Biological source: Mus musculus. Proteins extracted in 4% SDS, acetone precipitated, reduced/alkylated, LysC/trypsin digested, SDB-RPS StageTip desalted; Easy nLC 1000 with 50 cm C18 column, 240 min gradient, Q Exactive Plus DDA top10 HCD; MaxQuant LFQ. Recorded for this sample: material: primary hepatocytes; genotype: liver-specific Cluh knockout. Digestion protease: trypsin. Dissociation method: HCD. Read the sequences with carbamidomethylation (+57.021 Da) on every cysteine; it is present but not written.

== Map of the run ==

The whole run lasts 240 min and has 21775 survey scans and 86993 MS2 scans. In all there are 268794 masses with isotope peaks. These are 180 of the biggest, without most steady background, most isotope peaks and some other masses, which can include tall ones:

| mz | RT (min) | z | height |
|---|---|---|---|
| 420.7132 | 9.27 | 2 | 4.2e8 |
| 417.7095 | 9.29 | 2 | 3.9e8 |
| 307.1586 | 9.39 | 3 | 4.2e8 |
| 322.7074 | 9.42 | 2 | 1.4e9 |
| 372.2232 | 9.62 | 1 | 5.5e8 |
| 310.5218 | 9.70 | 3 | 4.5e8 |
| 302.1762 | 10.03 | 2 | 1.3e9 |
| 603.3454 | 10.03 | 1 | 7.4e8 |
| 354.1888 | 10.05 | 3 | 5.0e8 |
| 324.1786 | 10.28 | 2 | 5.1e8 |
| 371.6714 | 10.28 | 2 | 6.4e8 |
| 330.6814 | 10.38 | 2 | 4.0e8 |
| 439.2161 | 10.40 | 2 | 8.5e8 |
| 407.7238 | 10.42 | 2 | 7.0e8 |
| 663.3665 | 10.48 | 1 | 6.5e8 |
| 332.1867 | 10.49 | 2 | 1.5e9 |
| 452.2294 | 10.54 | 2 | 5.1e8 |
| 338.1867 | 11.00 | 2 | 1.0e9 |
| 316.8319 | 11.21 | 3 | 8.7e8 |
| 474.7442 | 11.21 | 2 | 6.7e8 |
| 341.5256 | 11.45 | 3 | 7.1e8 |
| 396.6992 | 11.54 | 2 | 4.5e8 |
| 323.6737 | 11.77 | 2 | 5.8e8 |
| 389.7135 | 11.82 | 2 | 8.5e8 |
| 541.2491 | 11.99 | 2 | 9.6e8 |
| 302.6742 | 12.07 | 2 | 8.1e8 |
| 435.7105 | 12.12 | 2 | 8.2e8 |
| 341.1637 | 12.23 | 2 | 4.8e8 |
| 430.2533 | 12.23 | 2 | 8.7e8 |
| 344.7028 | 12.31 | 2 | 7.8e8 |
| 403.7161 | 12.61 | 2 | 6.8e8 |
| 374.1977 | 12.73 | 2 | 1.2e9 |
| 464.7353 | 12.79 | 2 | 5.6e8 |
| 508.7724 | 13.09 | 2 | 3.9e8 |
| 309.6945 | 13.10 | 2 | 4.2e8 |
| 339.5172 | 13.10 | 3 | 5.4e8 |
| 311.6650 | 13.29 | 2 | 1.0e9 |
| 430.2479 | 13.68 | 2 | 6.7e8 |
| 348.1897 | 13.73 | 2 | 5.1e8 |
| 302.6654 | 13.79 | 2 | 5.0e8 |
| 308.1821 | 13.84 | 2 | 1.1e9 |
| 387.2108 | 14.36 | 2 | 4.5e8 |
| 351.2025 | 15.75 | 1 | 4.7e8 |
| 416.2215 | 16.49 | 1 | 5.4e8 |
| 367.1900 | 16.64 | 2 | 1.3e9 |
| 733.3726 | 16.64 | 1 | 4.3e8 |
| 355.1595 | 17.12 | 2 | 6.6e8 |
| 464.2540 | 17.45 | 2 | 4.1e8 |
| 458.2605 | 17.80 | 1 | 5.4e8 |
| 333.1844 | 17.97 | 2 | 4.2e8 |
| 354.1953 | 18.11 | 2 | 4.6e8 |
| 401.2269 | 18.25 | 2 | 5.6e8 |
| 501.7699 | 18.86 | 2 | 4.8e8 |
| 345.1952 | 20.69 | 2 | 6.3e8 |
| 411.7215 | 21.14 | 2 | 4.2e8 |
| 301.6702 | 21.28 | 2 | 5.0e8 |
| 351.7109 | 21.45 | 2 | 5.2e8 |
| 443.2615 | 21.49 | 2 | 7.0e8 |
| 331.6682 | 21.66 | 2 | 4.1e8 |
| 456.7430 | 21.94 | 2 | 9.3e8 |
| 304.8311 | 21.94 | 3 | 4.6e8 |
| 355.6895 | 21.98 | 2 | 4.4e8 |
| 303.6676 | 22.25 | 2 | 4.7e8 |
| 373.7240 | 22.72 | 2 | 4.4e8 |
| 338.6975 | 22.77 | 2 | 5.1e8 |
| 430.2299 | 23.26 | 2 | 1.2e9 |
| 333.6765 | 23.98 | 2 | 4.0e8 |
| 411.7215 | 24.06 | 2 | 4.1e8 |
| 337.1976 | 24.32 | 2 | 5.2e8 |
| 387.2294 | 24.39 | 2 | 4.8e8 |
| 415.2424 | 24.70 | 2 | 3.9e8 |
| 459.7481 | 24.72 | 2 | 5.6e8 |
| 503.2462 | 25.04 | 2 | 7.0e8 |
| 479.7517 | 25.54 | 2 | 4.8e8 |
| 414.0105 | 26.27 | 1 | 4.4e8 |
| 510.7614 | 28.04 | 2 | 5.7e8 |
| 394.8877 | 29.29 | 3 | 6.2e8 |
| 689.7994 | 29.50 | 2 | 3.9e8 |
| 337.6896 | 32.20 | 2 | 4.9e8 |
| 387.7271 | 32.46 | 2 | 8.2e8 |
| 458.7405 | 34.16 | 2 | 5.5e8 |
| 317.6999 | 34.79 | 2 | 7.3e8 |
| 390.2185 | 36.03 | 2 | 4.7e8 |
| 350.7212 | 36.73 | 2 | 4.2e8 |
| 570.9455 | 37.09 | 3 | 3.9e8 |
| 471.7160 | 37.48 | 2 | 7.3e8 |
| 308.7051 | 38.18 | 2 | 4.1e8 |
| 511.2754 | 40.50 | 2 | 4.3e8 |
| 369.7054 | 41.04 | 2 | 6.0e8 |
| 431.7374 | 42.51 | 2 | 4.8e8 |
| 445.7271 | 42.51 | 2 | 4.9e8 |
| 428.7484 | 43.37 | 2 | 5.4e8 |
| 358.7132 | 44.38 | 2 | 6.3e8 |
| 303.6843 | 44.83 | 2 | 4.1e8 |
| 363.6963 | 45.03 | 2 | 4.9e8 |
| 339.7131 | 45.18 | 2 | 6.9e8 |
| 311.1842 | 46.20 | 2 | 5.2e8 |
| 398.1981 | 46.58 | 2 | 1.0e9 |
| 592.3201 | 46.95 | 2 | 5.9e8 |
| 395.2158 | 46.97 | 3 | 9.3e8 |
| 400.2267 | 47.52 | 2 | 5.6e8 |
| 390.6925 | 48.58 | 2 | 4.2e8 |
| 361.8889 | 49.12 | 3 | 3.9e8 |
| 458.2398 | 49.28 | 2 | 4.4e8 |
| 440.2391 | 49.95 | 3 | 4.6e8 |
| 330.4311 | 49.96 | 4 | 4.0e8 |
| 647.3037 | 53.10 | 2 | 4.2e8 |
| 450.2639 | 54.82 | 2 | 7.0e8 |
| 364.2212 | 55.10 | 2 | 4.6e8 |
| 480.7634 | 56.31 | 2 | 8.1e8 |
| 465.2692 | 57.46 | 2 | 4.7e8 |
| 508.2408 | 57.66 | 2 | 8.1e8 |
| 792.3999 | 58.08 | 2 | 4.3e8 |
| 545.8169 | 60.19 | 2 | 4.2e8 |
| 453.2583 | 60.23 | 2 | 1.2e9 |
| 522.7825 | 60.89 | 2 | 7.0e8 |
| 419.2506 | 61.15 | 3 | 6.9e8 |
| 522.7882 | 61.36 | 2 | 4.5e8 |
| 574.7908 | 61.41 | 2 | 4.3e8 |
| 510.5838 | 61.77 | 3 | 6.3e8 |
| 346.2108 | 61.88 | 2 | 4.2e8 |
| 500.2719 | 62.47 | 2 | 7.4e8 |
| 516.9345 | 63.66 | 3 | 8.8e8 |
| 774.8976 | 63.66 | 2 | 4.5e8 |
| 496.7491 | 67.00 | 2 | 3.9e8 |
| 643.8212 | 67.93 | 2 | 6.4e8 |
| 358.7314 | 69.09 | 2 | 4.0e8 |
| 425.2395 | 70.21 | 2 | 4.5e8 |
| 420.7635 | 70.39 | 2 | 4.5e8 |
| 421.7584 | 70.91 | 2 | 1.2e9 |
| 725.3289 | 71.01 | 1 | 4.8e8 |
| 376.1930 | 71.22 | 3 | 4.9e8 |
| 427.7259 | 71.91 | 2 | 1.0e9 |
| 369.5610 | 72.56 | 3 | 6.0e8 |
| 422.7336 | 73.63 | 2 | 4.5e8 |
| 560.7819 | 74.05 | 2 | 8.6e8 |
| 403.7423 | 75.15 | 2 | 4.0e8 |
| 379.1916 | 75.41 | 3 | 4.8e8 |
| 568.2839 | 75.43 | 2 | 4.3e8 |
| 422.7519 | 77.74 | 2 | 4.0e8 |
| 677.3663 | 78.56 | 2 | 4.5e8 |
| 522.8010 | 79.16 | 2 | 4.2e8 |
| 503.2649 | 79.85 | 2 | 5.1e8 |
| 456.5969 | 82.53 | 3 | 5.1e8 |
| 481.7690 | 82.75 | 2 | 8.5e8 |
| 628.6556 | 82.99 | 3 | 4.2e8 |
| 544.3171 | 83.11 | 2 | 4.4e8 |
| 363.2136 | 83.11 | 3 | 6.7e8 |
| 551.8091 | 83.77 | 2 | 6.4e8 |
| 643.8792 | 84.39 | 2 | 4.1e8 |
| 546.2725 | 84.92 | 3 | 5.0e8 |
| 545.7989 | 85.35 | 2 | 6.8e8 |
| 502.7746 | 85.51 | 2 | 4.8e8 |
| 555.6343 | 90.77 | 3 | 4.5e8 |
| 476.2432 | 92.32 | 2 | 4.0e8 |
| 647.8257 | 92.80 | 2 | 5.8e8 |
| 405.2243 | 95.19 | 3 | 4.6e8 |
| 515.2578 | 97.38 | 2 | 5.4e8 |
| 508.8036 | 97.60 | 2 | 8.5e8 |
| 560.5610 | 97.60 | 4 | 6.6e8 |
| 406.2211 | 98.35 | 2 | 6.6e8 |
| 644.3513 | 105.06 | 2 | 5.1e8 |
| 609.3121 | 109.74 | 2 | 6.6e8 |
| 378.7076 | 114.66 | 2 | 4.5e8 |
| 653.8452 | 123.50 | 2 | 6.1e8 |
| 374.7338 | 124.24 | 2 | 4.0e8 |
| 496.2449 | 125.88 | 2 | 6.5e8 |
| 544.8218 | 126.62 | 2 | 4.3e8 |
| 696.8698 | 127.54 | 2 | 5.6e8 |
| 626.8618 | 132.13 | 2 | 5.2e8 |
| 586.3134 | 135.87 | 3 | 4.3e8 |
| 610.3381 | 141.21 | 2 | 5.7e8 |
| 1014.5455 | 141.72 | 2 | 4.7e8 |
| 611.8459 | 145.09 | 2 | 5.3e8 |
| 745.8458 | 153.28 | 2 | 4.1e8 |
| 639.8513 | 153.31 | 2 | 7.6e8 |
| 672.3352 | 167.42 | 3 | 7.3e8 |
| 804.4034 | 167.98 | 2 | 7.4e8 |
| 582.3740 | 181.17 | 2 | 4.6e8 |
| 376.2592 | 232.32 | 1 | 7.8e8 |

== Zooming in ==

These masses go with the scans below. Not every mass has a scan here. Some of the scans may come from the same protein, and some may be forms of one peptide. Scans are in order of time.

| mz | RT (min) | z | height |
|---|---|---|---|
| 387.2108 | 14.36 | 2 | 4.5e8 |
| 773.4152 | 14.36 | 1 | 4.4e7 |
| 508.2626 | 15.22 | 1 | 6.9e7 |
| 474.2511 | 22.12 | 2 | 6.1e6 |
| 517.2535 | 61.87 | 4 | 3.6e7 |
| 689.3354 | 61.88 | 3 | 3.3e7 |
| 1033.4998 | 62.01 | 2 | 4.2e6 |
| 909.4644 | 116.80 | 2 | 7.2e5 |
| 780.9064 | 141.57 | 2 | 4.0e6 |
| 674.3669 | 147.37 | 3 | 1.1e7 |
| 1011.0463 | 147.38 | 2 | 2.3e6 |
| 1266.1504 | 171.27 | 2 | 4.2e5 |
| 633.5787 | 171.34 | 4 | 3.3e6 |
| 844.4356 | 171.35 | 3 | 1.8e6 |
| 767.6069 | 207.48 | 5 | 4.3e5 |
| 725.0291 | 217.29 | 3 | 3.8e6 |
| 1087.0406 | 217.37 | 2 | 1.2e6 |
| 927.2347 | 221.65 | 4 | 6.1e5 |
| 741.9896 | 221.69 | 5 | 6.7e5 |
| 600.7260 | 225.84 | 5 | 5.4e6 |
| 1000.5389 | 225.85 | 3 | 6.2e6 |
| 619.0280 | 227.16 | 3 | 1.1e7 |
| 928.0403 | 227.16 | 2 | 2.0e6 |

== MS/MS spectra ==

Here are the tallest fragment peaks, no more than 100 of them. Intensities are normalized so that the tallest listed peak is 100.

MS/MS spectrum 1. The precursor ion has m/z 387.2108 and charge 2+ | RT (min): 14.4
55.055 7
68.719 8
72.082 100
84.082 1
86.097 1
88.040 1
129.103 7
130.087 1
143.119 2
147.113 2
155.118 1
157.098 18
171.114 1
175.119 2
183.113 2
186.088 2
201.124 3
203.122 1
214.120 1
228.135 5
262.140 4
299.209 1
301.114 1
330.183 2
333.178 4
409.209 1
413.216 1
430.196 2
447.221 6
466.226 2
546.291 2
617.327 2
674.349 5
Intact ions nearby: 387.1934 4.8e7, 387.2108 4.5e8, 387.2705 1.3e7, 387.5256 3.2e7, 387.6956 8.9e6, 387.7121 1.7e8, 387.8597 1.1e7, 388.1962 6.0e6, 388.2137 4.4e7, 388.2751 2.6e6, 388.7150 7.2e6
Assignment: VGAVNADK
Match confidence: high, 99%
Source protein: Protein disulfide-isomerase A6 (Pdia6, Q922R8)
Matched peaks: y1 147.113; y2 262.140; y3 333.178; y4 447.221; y5 546.291; y6 617.327; y7 674.349; b2 157.098; b3 228.135; y1-NH3 130.087; y4-NH3 430.196; a2 129.103; int. AV-CO 143.119; int. AV 171.114; int. NA 186.088; int. VN 214.120; int. NAD 301.114; imm. V 72.082; imm. K-NH3 84.082; imm. D 88.040

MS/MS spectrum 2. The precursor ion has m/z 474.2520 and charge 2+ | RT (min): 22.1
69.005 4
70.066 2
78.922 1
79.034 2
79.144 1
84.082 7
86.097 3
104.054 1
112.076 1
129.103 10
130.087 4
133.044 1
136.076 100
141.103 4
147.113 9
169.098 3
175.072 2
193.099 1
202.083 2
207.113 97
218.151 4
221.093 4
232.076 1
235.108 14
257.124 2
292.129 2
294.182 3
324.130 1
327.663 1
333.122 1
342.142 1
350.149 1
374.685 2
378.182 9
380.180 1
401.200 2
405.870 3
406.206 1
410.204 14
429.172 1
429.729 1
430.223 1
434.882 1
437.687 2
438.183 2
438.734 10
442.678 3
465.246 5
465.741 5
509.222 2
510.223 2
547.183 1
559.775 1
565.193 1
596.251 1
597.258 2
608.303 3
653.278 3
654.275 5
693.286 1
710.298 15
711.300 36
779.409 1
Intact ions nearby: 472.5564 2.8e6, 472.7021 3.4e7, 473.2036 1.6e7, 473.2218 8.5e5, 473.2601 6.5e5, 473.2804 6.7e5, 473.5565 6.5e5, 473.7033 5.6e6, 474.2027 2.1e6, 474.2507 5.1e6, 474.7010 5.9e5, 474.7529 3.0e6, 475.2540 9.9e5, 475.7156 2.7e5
Assignment: unassigned
Part of the spectrum fits: AYGGSMCAK (2+), giving y1 147.113; y2 218.151; b2 235.108; b3 292.129; y3 378.182; y4 509.222; y5 596.251; y6 653.278; y7 710.298

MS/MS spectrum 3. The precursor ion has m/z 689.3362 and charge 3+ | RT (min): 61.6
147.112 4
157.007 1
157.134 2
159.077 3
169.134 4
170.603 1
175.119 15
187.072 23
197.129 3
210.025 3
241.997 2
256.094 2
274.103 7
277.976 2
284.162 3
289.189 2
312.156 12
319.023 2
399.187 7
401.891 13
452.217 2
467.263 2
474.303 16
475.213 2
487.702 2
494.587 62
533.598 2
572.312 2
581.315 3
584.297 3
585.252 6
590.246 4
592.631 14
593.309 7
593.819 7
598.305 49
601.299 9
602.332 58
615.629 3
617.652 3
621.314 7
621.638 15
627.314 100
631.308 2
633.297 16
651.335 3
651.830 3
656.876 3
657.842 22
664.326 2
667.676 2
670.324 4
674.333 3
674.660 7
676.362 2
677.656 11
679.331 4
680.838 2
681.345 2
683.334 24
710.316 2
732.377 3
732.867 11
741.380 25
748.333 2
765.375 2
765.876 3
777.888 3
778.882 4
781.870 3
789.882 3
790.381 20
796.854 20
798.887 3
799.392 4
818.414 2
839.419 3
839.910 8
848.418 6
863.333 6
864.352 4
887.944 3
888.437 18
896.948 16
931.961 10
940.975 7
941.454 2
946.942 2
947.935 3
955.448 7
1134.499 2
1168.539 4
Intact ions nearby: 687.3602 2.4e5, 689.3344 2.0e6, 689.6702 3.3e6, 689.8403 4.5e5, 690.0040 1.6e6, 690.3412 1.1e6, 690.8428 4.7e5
Assignment: GESPVDYDGGRTRSDIVSR
Match confidence: high, 99%
Source protein: Protein disulfide-isomerase A6 (Pdia6, Q922R8)
Matched peaks: y1 175.119; y4 474.303; y6 676.362; y8^2 467.263; y11^2 602.332; y13^2 741.380; y14^2 798.887; y15^2 848.418; y16^2 896.948; y16^3 598.305; y17^3 627.314; y18^3 670.324; b2 187.072; b3 274.103; b6 585.252; b8 863.333; b15^2 796.854; y5-NH3 572.312; y11-NH3^2 593.819; y12-NH3^2 651.335; y13-H2O^2 732.377; y13-NH3^2 732.867; y14-H2O^2 789.882; y14-NH3^2 790.381; y15-H2O^2 839.419; y15-NH3^2 839.910; y16-H2O^2 887.944; y16-NH3^2 888.437; y17-NH3^2 931.961; b3-H2O 256.094; b5-H2O 452.217; a2 159.077; precursor-H2O^3 683.334; int. PV-CO 169.134; int. PV 197.129; int. SPV 284.162; int. PVD 312.156; int. SPVD 399.187; int. PVDYD 590.246; y12-NH3^2 M+1 651.830; y14^2 M+1 799.392

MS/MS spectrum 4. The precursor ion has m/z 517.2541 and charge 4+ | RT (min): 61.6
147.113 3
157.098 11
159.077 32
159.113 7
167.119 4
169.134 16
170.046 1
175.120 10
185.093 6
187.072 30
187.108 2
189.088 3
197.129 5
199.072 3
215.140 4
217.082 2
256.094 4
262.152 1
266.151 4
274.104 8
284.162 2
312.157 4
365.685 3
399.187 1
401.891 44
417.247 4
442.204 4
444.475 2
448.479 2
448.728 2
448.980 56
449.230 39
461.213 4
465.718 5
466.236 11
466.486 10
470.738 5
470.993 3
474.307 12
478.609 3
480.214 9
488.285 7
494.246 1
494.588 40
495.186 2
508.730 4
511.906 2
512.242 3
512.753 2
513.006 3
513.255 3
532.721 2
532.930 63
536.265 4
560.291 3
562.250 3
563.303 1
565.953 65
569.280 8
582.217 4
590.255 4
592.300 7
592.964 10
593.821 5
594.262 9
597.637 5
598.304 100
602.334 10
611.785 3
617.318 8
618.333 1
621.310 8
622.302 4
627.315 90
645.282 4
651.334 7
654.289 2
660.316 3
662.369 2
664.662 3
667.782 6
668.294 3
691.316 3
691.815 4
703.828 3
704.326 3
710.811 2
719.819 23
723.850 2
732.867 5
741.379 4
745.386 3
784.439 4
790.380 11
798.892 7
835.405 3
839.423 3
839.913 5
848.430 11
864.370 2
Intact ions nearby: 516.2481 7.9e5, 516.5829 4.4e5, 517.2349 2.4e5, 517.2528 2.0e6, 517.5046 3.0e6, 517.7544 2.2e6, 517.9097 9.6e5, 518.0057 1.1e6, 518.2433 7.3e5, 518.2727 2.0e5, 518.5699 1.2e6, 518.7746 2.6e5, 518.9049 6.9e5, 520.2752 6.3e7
Same neutral mass as scan 3, in a different charge state and at about the same time. The peaks in common include that scan's y1, y4, y11^2, y13^2, y14^2, y15^2, y16^3 and y17^3.
Assignment: GESPVDYDGGRTRSDIVSR
Match confidence: high, 99%
Source protein: Protein disulfide-isomerase A6 (Pdia6, Q922R8)
Matched peaks: y1 175.120; y2 262.152; y4 474.307; y11^2 602.334; y11^3 401.891; y13^2 741.379; y13^3 494.588; y14^2 798.892; y14^3 532.930; y15^2 848.430; y15^3 565.953; y16^3 598.304; y16^4 448.980; y17^3 627.315; y17^4 470.738; b2 187.072; b3 274.104; y11-NH3^2 593.821; y12-NH3^2 651.334; y13-NH3^2 732.867; y14-NH3^2 790.380; y15-H2O^2 839.423; y15-NH3^2 839.913; b3-H2O 256.094; a2 159.077; precursor-H2O^4 512.753; int. SP-CO 157.098; int. VS-CO 159.113; int. PV-CO 169.134; int. SP 185.093; int. VS 187.108; int. ES-CO 189.088; int. PV 197.129; int. ES-H2O 199.072; int. ES 217.082; int. SPV-H2O 266.151; int. SPV 284.162; int. PVD 312.157; int. SPVD 399.187; y16^4 M+1 449.230; y17^4 M+1 470.993; precursor-H2O^4 M+1 513.006; precursor-H2O^4 M+2 513.255

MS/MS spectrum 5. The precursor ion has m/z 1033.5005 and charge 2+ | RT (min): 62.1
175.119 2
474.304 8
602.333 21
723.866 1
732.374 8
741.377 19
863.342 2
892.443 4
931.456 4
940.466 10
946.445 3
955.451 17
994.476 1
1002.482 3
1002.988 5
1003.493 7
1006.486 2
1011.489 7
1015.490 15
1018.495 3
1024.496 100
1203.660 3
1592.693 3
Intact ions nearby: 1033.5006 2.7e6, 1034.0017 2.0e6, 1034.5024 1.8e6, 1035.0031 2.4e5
Same neutral mass as scan 3, at another charge and at about the same time. Shared peaks include that scan's b8, y1, y4, y11^2 and y13^2.
Assignment: GESPVDYDGGRTRSDIVSR
Match confidence: fairly high, 90%
Source protein: Protein disulfide-isomerase A6 (Pdia6, Q922R8)
Matched peaks: y1 175.119; y4 474.304; y11 1203.660; y11^2 602.333; y13^2 741.377; y17^2 940.466; b8 863.342; b15 1592.693; b18^2 946.445; y13-H2O^2 732.374; y17-H2O^2 931.456; precursor-H2O^2 1024.496

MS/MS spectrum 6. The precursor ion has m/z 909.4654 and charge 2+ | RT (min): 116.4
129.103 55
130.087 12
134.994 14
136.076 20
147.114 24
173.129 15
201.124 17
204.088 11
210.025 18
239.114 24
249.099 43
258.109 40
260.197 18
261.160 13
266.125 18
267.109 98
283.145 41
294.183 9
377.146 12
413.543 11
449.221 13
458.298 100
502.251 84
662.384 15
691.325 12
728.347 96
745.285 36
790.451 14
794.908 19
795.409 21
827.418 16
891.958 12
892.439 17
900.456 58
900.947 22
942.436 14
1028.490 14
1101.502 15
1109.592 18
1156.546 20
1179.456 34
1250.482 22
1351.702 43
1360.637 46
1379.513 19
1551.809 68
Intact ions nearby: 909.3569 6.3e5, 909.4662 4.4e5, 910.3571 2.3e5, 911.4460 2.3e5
Assignment: HQ[Deamidated]SLGGQYGVQGFPTIK
Match confidence: fairly high, 95%
Source protein: Protein disulfide-isomerase A6 (Pdia6, Q922R8)
Matched peaks: y1 147.114; y2 260.197; y4 458.298; y6 662.384; y7 790.451; y10 1109.592; y13 1351.702; y15 1551.809; b2 267.109; b10 1028.490; b11 1156.546; b13 1360.637; y1-H2O 129.103; y1-NH3 130.087; b2-H2O 249.099; b4-H2O 449.221; b7-H2O 691.325; b16-H2O^2 827.418; a2 239.114; precursor-H2O^2 900.456; precursor-NH3^2 900.947; int. SL-CO 173.129; int. SL 201.124; imm. Y 136.076

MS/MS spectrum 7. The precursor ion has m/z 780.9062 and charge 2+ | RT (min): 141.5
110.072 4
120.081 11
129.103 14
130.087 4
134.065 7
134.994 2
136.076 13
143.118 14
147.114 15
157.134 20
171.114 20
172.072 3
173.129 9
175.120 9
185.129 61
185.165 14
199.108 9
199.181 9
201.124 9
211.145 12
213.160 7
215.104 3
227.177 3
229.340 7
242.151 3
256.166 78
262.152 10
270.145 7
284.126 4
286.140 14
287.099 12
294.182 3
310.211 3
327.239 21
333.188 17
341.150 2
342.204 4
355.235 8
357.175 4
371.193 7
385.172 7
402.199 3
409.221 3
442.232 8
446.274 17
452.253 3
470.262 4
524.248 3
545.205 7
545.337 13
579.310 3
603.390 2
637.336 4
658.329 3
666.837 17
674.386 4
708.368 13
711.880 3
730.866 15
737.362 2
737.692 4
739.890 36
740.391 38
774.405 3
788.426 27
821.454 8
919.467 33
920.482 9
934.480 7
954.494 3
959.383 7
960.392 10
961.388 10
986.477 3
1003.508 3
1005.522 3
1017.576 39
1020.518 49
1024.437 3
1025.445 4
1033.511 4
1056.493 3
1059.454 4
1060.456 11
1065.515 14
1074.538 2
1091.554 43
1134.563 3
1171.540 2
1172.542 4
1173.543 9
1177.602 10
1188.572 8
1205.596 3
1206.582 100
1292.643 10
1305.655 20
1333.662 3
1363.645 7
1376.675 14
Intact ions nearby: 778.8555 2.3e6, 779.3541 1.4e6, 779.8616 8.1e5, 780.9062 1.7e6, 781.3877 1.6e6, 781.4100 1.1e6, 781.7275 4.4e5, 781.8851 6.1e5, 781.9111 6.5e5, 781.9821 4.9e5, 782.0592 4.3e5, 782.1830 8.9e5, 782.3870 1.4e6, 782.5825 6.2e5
Assignment: LAAVDATMNQ[Deamidated]VLASR
Match confidence: fairly high, 95%
Source protein: a variant or close relative of Protein disulfide-isomerase A6 (Pdia6, Q922R8)
Matched peaks: y1 175.120; y2 262.152; y3 333.188; y4 446.274; y5 545.337; y6 674.386; y7 788.426; y8 919.467; y9 1020.518; y10 1091.554; y11 1206.582; y12 1305.655; y13 1376.675; b2 185.129; b3 256.166; b4 355.235; b5 470.262; y10-NH3 1074.538; y11-H2O 1188.572; b5-H2O 452.253; a2 157.134; a4 327.239; int. AV-CO 143.118; int. AV 171.114; int. VL-CO 185.165; int. VL 213.160; int. VD 215.104; int. AAV 242.151; int. AVD 286.140; int. Q[Deamidated]VL 342.204; int. AAVD 357.175

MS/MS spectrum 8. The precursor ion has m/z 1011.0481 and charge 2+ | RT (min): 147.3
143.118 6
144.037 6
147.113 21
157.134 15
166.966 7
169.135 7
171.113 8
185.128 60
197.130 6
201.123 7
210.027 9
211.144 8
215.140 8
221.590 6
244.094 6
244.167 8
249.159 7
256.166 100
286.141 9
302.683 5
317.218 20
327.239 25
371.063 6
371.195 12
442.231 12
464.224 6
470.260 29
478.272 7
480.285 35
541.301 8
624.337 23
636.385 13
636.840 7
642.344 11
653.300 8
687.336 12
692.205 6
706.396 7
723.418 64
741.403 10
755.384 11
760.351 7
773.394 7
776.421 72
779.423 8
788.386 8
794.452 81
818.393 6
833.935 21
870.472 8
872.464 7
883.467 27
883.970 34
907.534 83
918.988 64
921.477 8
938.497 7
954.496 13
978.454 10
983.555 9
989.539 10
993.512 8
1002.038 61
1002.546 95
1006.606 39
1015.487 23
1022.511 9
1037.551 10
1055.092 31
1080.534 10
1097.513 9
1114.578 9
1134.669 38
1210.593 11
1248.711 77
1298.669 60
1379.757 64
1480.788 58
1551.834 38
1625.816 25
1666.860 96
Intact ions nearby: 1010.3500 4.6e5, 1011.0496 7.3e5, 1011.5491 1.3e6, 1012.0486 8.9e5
Relative to scan 7, this peptide measures about 460.28 Da heavier. The peaks in common include that scan's b2, b3 and b5. Moved by the same mass: scan 7's y6 to 1134.669 (y10 here), y7 to 1248.711 (y11 here), y8 to 1379.757 (y12 here), y9 to 1480.788 (y13 here), y10 to 1551.834 (y14 here).
Assignment: LAAVDATMNQVLASRYGIK
Match confidence: high, 99%
Source protein: a variant or close relative of Protein disulfide-isomerase A6 (Pdia6, Q922R8)
Matched peaks: y1 147.113; y3 317.218; y4 480.285; y5 636.385; y6 723.418; y7 794.452; y8 907.534; y9 1006.606; y10 1134.669; y11 1248.711; y12 1379.757; y13 1480.788; y14 1551.834; y14^2 776.421; y15 1666.860; y15^2 833.935; y16^2 883.467; y17^2 918.988; y18^2 954.496; b2 185.128; b3 256.166; b5 470.260; b6 541.301; b7 642.344; b8 773.394; b10 1015.487; b11 1114.578; b13 1298.669; y6-NH3 706.396; b7-H2O 624.337; b8-H2O 755.384; b11-NH3 1097.513; a2 157.134; precursor-H2O^2 1002.038; precursor-NH3^2 1002.546; int. AV-CO 143.118; int. AV 171.113; int. AVD 286.141; int. SRYG 464.224; y16^2 M+1 883.970

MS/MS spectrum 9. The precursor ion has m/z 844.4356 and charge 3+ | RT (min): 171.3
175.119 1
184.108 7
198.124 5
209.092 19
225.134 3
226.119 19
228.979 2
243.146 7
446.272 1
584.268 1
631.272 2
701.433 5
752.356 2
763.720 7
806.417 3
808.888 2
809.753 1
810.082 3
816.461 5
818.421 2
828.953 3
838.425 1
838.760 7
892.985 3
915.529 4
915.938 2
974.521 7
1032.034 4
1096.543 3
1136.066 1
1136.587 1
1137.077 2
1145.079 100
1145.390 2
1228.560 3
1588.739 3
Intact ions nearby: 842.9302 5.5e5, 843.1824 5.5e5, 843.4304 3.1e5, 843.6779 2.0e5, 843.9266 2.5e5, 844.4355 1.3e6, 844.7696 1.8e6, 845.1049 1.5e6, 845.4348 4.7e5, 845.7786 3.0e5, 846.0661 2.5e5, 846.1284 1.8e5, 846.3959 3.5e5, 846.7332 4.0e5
Assignment: NKPEDYQGGRTGEAIVDAALSALR
Match confidence: high, 99%
Source protein: Protein disulfide-isomerase A6 (Pdia6, Q922R8)
Matched peaks: y1 175.119; y4 446.272; y7 701.433; y8 816.461; y9 915.529; y17^2 828.953; y18^2 892.985; y19^2 974.521; y20^2 1032.034; y21^2 1096.543; y22^2 1145.079; y22^3 763.720; y23^3 806.417; b2 243.146; b5 584.268; b14^2 752.356; b15^2 808.888; b17^2 915.938; y22-H2O^2 1136.066; b2-H2O 225.134; b2-NH3 226.119; b11-H2O 1228.560; precursor-H2O^3 838.425; precursor-NH3^3 838.760

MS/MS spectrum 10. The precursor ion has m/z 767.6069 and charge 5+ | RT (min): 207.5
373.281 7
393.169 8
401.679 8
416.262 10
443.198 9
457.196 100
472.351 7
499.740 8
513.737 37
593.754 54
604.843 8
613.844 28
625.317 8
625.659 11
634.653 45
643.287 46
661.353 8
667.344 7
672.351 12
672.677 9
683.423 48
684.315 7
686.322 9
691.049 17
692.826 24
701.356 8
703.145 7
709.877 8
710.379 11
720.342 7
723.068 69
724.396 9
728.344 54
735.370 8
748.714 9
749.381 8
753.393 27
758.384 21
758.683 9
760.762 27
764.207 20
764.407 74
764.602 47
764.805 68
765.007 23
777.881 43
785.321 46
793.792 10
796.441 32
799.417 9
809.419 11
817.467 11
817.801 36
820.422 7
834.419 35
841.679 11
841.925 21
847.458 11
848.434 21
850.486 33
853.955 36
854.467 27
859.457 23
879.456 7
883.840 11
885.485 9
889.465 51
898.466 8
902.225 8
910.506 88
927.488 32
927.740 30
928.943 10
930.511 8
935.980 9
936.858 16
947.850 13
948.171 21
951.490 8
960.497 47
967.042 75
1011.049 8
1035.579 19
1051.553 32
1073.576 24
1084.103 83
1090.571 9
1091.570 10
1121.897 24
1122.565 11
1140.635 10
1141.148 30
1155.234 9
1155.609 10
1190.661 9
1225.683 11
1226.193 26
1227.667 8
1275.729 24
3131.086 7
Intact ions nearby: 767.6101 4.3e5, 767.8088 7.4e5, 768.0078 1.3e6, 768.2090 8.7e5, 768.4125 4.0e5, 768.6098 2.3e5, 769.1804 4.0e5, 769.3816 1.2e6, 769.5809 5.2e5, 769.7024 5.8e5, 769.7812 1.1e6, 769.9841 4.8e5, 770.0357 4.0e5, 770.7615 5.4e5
Assignment: KTCEEHQLCVVAVLPHILDTGAAGRNSYLEVLLK
Match confidence: high, 99%
Source protein: Protein disulfide-isomerase A6 (Pdia6, Q922R8)
Matched peaks: y3 373.281; y4 472.351; y15^2 796.441; y16^2 853.955; y17^2 910.506; y18^2 967.042; y19^2 1035.579; y20^2 1084.103; y20^3 723.068; y21^2 1140.635; y21^3 760.762; y22^3 793.792; y23^2 1225.683; y23^3 817.467; y24^3 850.486; y26^3 936.858; b6 785.321; b6^2 393.169; b7^2 457.196; b8^2 513.737; b9^2 593.754; b10^2 643.287; b11^2 692.826; b12^2 728.344; b13^2 777.881; b14^2 834.419; b16^2 951.490; b16^3 634.653; b17^3 672.351; b23^3 848.434; b11-NH3^2 684.315; precursor-NH3^5 764.207; precursor-NH3^5 M+1 764.407; precursor-NH3^5 M+2 764.602; precursor-NH3^5 M+3 764.805; y23^2 M+1 1226.193

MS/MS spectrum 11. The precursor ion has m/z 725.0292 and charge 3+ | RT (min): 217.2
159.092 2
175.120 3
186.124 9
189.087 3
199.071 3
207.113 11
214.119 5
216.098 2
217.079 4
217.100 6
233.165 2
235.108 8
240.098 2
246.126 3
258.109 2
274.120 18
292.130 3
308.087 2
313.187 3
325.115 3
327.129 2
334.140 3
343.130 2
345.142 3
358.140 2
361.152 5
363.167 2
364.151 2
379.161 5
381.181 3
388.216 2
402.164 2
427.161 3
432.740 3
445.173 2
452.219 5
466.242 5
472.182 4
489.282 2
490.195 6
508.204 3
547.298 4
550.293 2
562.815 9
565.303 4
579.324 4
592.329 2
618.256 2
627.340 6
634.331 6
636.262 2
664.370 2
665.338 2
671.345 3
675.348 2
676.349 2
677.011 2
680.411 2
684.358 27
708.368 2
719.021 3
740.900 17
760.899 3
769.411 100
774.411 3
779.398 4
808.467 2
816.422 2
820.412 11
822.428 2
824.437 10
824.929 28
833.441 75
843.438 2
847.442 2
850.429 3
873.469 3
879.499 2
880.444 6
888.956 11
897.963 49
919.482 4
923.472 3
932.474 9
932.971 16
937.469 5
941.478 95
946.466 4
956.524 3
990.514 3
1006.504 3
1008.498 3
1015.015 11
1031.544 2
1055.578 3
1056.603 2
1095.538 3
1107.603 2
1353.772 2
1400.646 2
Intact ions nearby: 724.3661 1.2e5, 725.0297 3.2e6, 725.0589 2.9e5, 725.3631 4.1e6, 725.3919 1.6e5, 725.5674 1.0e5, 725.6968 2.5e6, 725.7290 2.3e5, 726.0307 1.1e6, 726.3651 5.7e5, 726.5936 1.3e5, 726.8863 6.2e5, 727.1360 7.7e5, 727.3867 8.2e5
Assignment: GSFSEQGINEFLRELSFGR
Match confidence: high, 99%
Source protein: Protein disulfide-isomerase A6 (Pdia6, Q922R8)
Matched peaks: y1 175.120; y4 466.242; y5 579.324; y6 708.368; y7^2 432.740; y8^2 489.282; y9^2 562.815; y10^2 627.340; y11^2 684.358; y12^2 740.900; y13^2 769.411; y14^2 833.441; y15^2 897.963; y16^2 941.478; y17^2 1015.015; y17^3 677.011; b3 292.130; b4 379.161; b5 508.204; b6 636.262; y7-NH3 847.442; y9-NH3 1107.603; y11-H2O^2 675.348; y13-NH3^2 760.899; y14-H2O^2 824.437; y14-NH3^2 824.929; y15-H2O^2 888.956; y16-H2O^2 932.474; y16-NH3^2 932.971; y17-NH3^2 1006.504; b3-H2O 274.120; b4-H2O 361.152; b5-H2O 490.195; b6-H2O 618.256; precursor-H2O^3 719.021; int. SF-CO 207.113; int. SF 235.108; int. EQ-H2O 240.098; int. EQ 258.109; int. SEQ-H2O 327.129; int. SEQ 345.142; int. FSE 364.151; int. SEQG 402.164
Looks chimeric with: NVVSQFVSSMSASADVLAM[Oxidation]SK (3+), giving b2 214.119; b3 313.187; y3 381.181; y4 452.219; y5 565.303; y6 664.370; b7 774.411; y7 779.398; y9 937.469; y10 1008.498; y11 1095.538; y14 1400.646

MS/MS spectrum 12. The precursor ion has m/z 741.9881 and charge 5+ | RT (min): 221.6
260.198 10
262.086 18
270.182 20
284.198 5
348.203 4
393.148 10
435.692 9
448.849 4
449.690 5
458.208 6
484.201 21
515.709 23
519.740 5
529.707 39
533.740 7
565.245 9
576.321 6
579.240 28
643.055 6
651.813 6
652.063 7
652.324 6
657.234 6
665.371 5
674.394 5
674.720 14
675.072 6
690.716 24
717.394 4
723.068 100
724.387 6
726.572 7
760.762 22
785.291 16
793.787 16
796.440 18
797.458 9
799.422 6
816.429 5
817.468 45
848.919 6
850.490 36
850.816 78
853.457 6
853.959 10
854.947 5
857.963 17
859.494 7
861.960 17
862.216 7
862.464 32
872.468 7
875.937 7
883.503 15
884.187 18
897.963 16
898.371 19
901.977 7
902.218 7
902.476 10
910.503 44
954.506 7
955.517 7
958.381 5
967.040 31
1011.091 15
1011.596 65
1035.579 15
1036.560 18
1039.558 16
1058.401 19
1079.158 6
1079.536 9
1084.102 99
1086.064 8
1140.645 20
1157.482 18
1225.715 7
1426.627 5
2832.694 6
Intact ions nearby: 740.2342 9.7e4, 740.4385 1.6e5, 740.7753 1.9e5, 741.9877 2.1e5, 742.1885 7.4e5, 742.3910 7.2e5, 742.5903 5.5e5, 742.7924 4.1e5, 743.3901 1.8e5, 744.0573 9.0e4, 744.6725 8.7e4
Relative to scan 10, the neutral mass is about 128.09 Da lighter. The peaks in common include that scan's y19^2, y20^2, y20^3, y21^2, y21^3, y22^3, y23^3 and y24^3. Moved by the same mass, divided by the ion's charge: scan 10's b6 to 657.234 (b5 here), b7^2 to 393.148 (b6^2 here), b8^2 to 449.690 (b7^2 here), b9^2 to 529.707 (b8^2 here), b10^2 to 579.240 (b9^2 here).
Assignment: TCEEHQLCVVAVLPHILDTGAAGRNSYLEVLLK
Match confidence: high, 99%
Source protein: Protein disulfide-isomerase A6 (Pdia6, Q922R8)
Matched peaks: y2 260.198; y15^2 796.440; y16^2 853.959; y17^2 910.503; y18^2 967.040; y19^2 1035.579; y19^3 690.716; y20^2 1084.102; y20^3 723.068; y21^2 1140.645; y21^3 760.762; y22^3 793.787; y23^2 1225.715; y23^3 817.468; y24^3 850.490; y25^3 883.503; b2 262.086; b5 657.234; b6 785.291; b6^2 393.148; b7 898.371; b7^2 449.690; b8 1058.401; b8^2 529.707; b9 1157.482; b9^2 579.240; b12 1426.627; y17-NH3^2 901.977; int. VVA 270.182; int. AVL 284.198; int. LPH 348.203; y17-NH3^2 M+1 902.476

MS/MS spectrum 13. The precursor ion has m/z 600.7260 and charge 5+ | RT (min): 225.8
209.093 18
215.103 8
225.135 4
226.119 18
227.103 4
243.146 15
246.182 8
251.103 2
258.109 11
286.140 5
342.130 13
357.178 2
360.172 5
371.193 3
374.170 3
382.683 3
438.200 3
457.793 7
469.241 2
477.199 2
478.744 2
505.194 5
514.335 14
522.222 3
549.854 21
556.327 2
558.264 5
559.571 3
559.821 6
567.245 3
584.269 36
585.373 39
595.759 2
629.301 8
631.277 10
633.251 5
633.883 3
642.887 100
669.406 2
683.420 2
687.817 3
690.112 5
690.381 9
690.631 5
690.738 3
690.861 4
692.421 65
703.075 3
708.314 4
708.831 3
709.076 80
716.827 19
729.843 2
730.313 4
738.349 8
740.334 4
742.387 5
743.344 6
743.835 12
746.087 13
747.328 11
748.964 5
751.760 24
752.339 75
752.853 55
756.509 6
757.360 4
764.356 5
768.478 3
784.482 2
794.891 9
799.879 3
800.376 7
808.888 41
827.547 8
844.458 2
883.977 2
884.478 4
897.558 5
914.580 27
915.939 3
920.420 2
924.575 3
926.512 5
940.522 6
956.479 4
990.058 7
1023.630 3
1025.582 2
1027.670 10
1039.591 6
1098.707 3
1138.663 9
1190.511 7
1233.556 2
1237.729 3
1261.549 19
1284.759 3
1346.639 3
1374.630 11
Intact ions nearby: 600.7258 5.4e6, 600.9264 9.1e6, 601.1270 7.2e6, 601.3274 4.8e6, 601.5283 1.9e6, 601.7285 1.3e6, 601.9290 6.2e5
Against scan 9, this peptide measures about 468.31 Da heavier. Recurring here: scan 9's b2, b5, b15^2 and b17^2. Shifted by that mass: that scan's y4 to 914.580 (y8 here), y8 to 1284.759 (y12 here).
Assignment: NKPEDYQGGRTGEAIVDAALSALRQLVK
Match confidence: high, 99%
Source protein: Protein disulfide-isomerase A6 (Pdia6, Q922R8)
Matched peaks: y2 246.182; y6 756.509; y7 827.547; y8 914.580; y8^2 457.793; y9 1027.670; y9^2 514.335; y10 1098.707; y10^2 549.854; y11^2 585.373; y12 1284.759; y12^2 642.887; y13^2 692.421; y14^2 748.964; y15^2 784.482; y21^3 709.076; y22^3 751.760; y24^3 844.458; b2 243.146; b4 469.241; b5 584.269; b6 747.328; b6^2 374.170; b7^2 438.200; b13^2 716.827; b15^2 808.888; b17^2 915.939; y8-NH3 897.558; y12-H2O^2 633.883; y13-H2O^2 683.420; b2-H2O 225.135; b2-NH3 226.119; b5-NH3 567.245; b13-NH3^2 708.314; b14-H2O^2 743.344; b14-NH3^2 743.835; b15-H2O^2 799.879; b15-NH3^2 800.376; int. PE-H2O 209.093; int. VD 215.103; int. PE 227.103; int. GEA 258.109; int. VDA 286.140; int. PED 342.130; int. VDAA 357.178; int. GEAI 371.193; int. PEDY 505.194; int. PEDYQ 633.251

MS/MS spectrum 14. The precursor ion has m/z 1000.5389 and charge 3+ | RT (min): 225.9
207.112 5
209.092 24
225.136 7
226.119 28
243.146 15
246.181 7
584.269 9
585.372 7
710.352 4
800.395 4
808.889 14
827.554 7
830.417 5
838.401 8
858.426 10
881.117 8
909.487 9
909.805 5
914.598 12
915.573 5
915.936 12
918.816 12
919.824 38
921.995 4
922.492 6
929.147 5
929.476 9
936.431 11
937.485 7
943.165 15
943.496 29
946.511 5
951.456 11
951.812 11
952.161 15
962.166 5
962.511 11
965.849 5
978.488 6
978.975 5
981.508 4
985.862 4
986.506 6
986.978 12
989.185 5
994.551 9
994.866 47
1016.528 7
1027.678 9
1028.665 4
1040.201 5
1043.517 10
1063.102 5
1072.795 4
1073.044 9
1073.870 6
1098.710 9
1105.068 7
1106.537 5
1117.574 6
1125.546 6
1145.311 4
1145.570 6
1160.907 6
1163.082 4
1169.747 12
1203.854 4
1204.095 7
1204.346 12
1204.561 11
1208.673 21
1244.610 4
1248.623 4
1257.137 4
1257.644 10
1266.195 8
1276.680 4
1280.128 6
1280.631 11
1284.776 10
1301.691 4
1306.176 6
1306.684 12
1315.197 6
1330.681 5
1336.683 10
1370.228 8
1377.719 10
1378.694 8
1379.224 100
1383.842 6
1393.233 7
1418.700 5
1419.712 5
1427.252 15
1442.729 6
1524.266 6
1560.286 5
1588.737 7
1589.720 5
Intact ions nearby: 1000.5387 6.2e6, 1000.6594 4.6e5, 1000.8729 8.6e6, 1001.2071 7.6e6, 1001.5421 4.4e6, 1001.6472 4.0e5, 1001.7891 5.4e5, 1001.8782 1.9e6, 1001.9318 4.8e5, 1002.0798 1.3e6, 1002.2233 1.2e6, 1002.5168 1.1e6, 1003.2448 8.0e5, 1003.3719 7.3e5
Same neutral mass as scan 13, in a different charge state and at about the same time. Recurring here: that scan's b15^2, b17^2, y2, y7, y9, y10, y11^2 and y12.
Assignment: NKPEDYQGGRTGEAIVDAALSALRQLVK
Match confidence: high, 99%
Source protein: Protein disulfide-isomerase A6 (Pdia6, Q922R8)
Matched peaks: y2 246.181; y7 827.554; y9 1027.678; y10 1098.710; y11 1169.747; y11^2 585.372; y12 1284.776; y13 1383.842; y21^2 1063.102; y23^2 1208.673; y24^2 1266.195; y25^2 1330.681; y26^2 1379.224; y26^3 919.824; b2 243.146; b5 584.269; b15^2 808.889; b16^2 858.426; b17^2 915.936; b18^2 951.456; b19^2 986.978; b20^2 1043.517; b24^2 1257.137; b26^2 1377.719; b27^2 1427.252; y26-H2O^2 1370.228; b2-H2O 225.136; b2-NH3 226.119; b24-NH3^2 1248.623; precursor-H2O^3 994.551; precursor-NH3^3 994.866; b24^2 M+1 1257.644

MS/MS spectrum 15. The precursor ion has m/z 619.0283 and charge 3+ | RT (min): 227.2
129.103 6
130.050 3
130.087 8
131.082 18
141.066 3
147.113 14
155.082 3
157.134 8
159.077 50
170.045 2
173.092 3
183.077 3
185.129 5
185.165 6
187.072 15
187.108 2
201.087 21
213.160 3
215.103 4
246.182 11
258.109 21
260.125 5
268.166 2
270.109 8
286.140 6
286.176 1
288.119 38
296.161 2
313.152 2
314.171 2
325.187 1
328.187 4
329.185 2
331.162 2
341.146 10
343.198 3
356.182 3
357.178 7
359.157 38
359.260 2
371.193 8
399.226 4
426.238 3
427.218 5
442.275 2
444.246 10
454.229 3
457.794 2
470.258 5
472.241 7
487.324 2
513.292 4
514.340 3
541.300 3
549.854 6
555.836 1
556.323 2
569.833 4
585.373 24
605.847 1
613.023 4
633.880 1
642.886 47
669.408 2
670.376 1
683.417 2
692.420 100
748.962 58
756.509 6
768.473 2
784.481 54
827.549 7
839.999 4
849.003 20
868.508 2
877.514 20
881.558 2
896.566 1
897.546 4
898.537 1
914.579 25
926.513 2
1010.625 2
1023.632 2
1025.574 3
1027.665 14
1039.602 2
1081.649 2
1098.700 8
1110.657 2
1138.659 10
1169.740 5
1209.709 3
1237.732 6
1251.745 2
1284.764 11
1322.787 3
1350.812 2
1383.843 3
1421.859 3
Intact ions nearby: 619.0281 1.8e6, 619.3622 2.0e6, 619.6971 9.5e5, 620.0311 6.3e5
Relative to scan 13, the neutral mass is about 1144.53 Da lighter. Recurring here: that scan's y10, y10^2, y11^2, y12, y12^2, y13^2, y14^2 and y15^2.
Assignment: TGEAIVDAALSALRQLVK
Match confidence: high, 99%
Source protein: Protein disulfide-isomerase A6 (Pdia6, Q922R8)
Matched peaks: y1 147.113; y2 246.182; y4 487.324; y6 756.509; y7 827.549; y8 914.579; y8^2 457.794; y9 1027.665; y9^2 514.340; y10 1098.700; y10^2 549.854; y11 1169.740; y11^2 585.373; y12 1284.764; y12^2 642.886; y13 1383.843; y13^2 692.420; y14^2 748.962; y15^2 784.481; y16^2 849.003; y17^2 877.514; b2 159.077; b3 288.119; b4 359.157; b5 472.241; y1-H2O 129.103; y1-NH3 130.087; y8-H2O 896.566; y8-NH3 897.546; y12-H2O^2 633.880; y13-H2O^2 683.417; y16-H2O^2 839.999; y17-H2O^2 868.508; b2-H2O 141.066; b3-H2O 270.109; b4-H2O 341.146; b5-H2O 454.229; a2 131.082; a3 260.125; a4 331.162; a5 444.246; precursor-H2O^3 613.023; int. AI-CO 157.134; int. EA-CO 173.092; int. EA-H2O 183.077; int. AI 185.129; int. IV-CO 185.165; int. GE 187.072; int. VD-CO 187.108; int. EA 201.087; int. IV 213.160; int. VD 215.103; int. GEA 258.109; int. VDA 286.140; int. EAI-H2O 296.161; int. EAI 314.171; int. IVD 328.187; int. AALS 343.198; int. VDAA 357.178; int. GEAI 371.193; int. AIVD 399.226

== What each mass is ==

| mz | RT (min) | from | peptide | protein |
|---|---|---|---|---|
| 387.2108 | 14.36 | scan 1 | VGAVNADK | Pdia6 |
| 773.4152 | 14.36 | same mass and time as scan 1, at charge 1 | VGAVNADK | Pdia6 |
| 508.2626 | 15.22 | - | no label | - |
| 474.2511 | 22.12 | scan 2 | no label | - |
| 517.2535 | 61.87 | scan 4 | GESPVDYDGGRTRSDIVSR | Pdia6 |
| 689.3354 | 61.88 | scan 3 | GESPVDYDGGRTRSDIVSR | Pdia6 |
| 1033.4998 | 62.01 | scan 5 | GESPVDYDGGRTRSDIVSR | Pdia6 |
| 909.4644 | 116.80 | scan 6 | HQ[Deamidated]SLGGQYGVQGFPTIK | Pdia6 |
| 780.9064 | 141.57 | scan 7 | LAAVDATMNQ[Deamidated]VLASR | a variant or close relative of Pdia6 |
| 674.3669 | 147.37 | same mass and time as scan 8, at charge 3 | LAAVDATMNQVLASRYGIK | a variant or close relative of Pdia6 |
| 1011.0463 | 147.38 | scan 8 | LAAVDATMNQVLASRYGIK | a variant or close relative of Pdia6 |
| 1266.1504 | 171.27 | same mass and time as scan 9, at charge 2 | NKPEDYQGGRTGEAIVDAALSALR | Pdia6 |
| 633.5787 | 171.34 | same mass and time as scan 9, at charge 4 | NKPEDYQGGRTGEAIVDAALSALR | Pdia6 |
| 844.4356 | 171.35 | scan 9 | NKPEDYQGGRTGEAIVDAALSALR | Pdia6 |
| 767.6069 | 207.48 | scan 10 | KTCEEHQLCVVAVLPHILDTGAAGRNSYLEVLLK | Pdia6 |
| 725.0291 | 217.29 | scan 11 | GSFSEQGINEFLRELSFGR | Pdia6 |
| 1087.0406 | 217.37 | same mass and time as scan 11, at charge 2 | GSFSEQGINEFLRELSFGR | Pdia6 |
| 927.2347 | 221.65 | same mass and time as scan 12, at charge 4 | TCEEHQLCVVAVLPHILDTGAAGRNSYLEVLLK | Pdia6 |
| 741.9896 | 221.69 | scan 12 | TCEEHQLCVVAVLPHILDTGAAGRNSYLEVLLK | Pdia6 |
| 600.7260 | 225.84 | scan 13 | NKPEDYQGGRTGEAIVDAALSALRQLVK | Pdia6 |
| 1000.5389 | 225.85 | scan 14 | NKPEDYQGGRTGEAIVDAALSALRQLVK | Pdia6 |
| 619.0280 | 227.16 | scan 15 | TGEAIVDAALSALRQLVK | Pdia6 |
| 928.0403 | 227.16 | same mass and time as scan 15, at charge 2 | TGEAIVDAALSALRQLVK | Pdia6 |

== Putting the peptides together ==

- Scans 1, 3, 4, 5, 6, 7, 8, 9, 10, 11, 12, 13, 14 and 15: 11 peptides of Protein disulfide-isomerase A6 (Pdia6, Q922R8) or of its close relatives.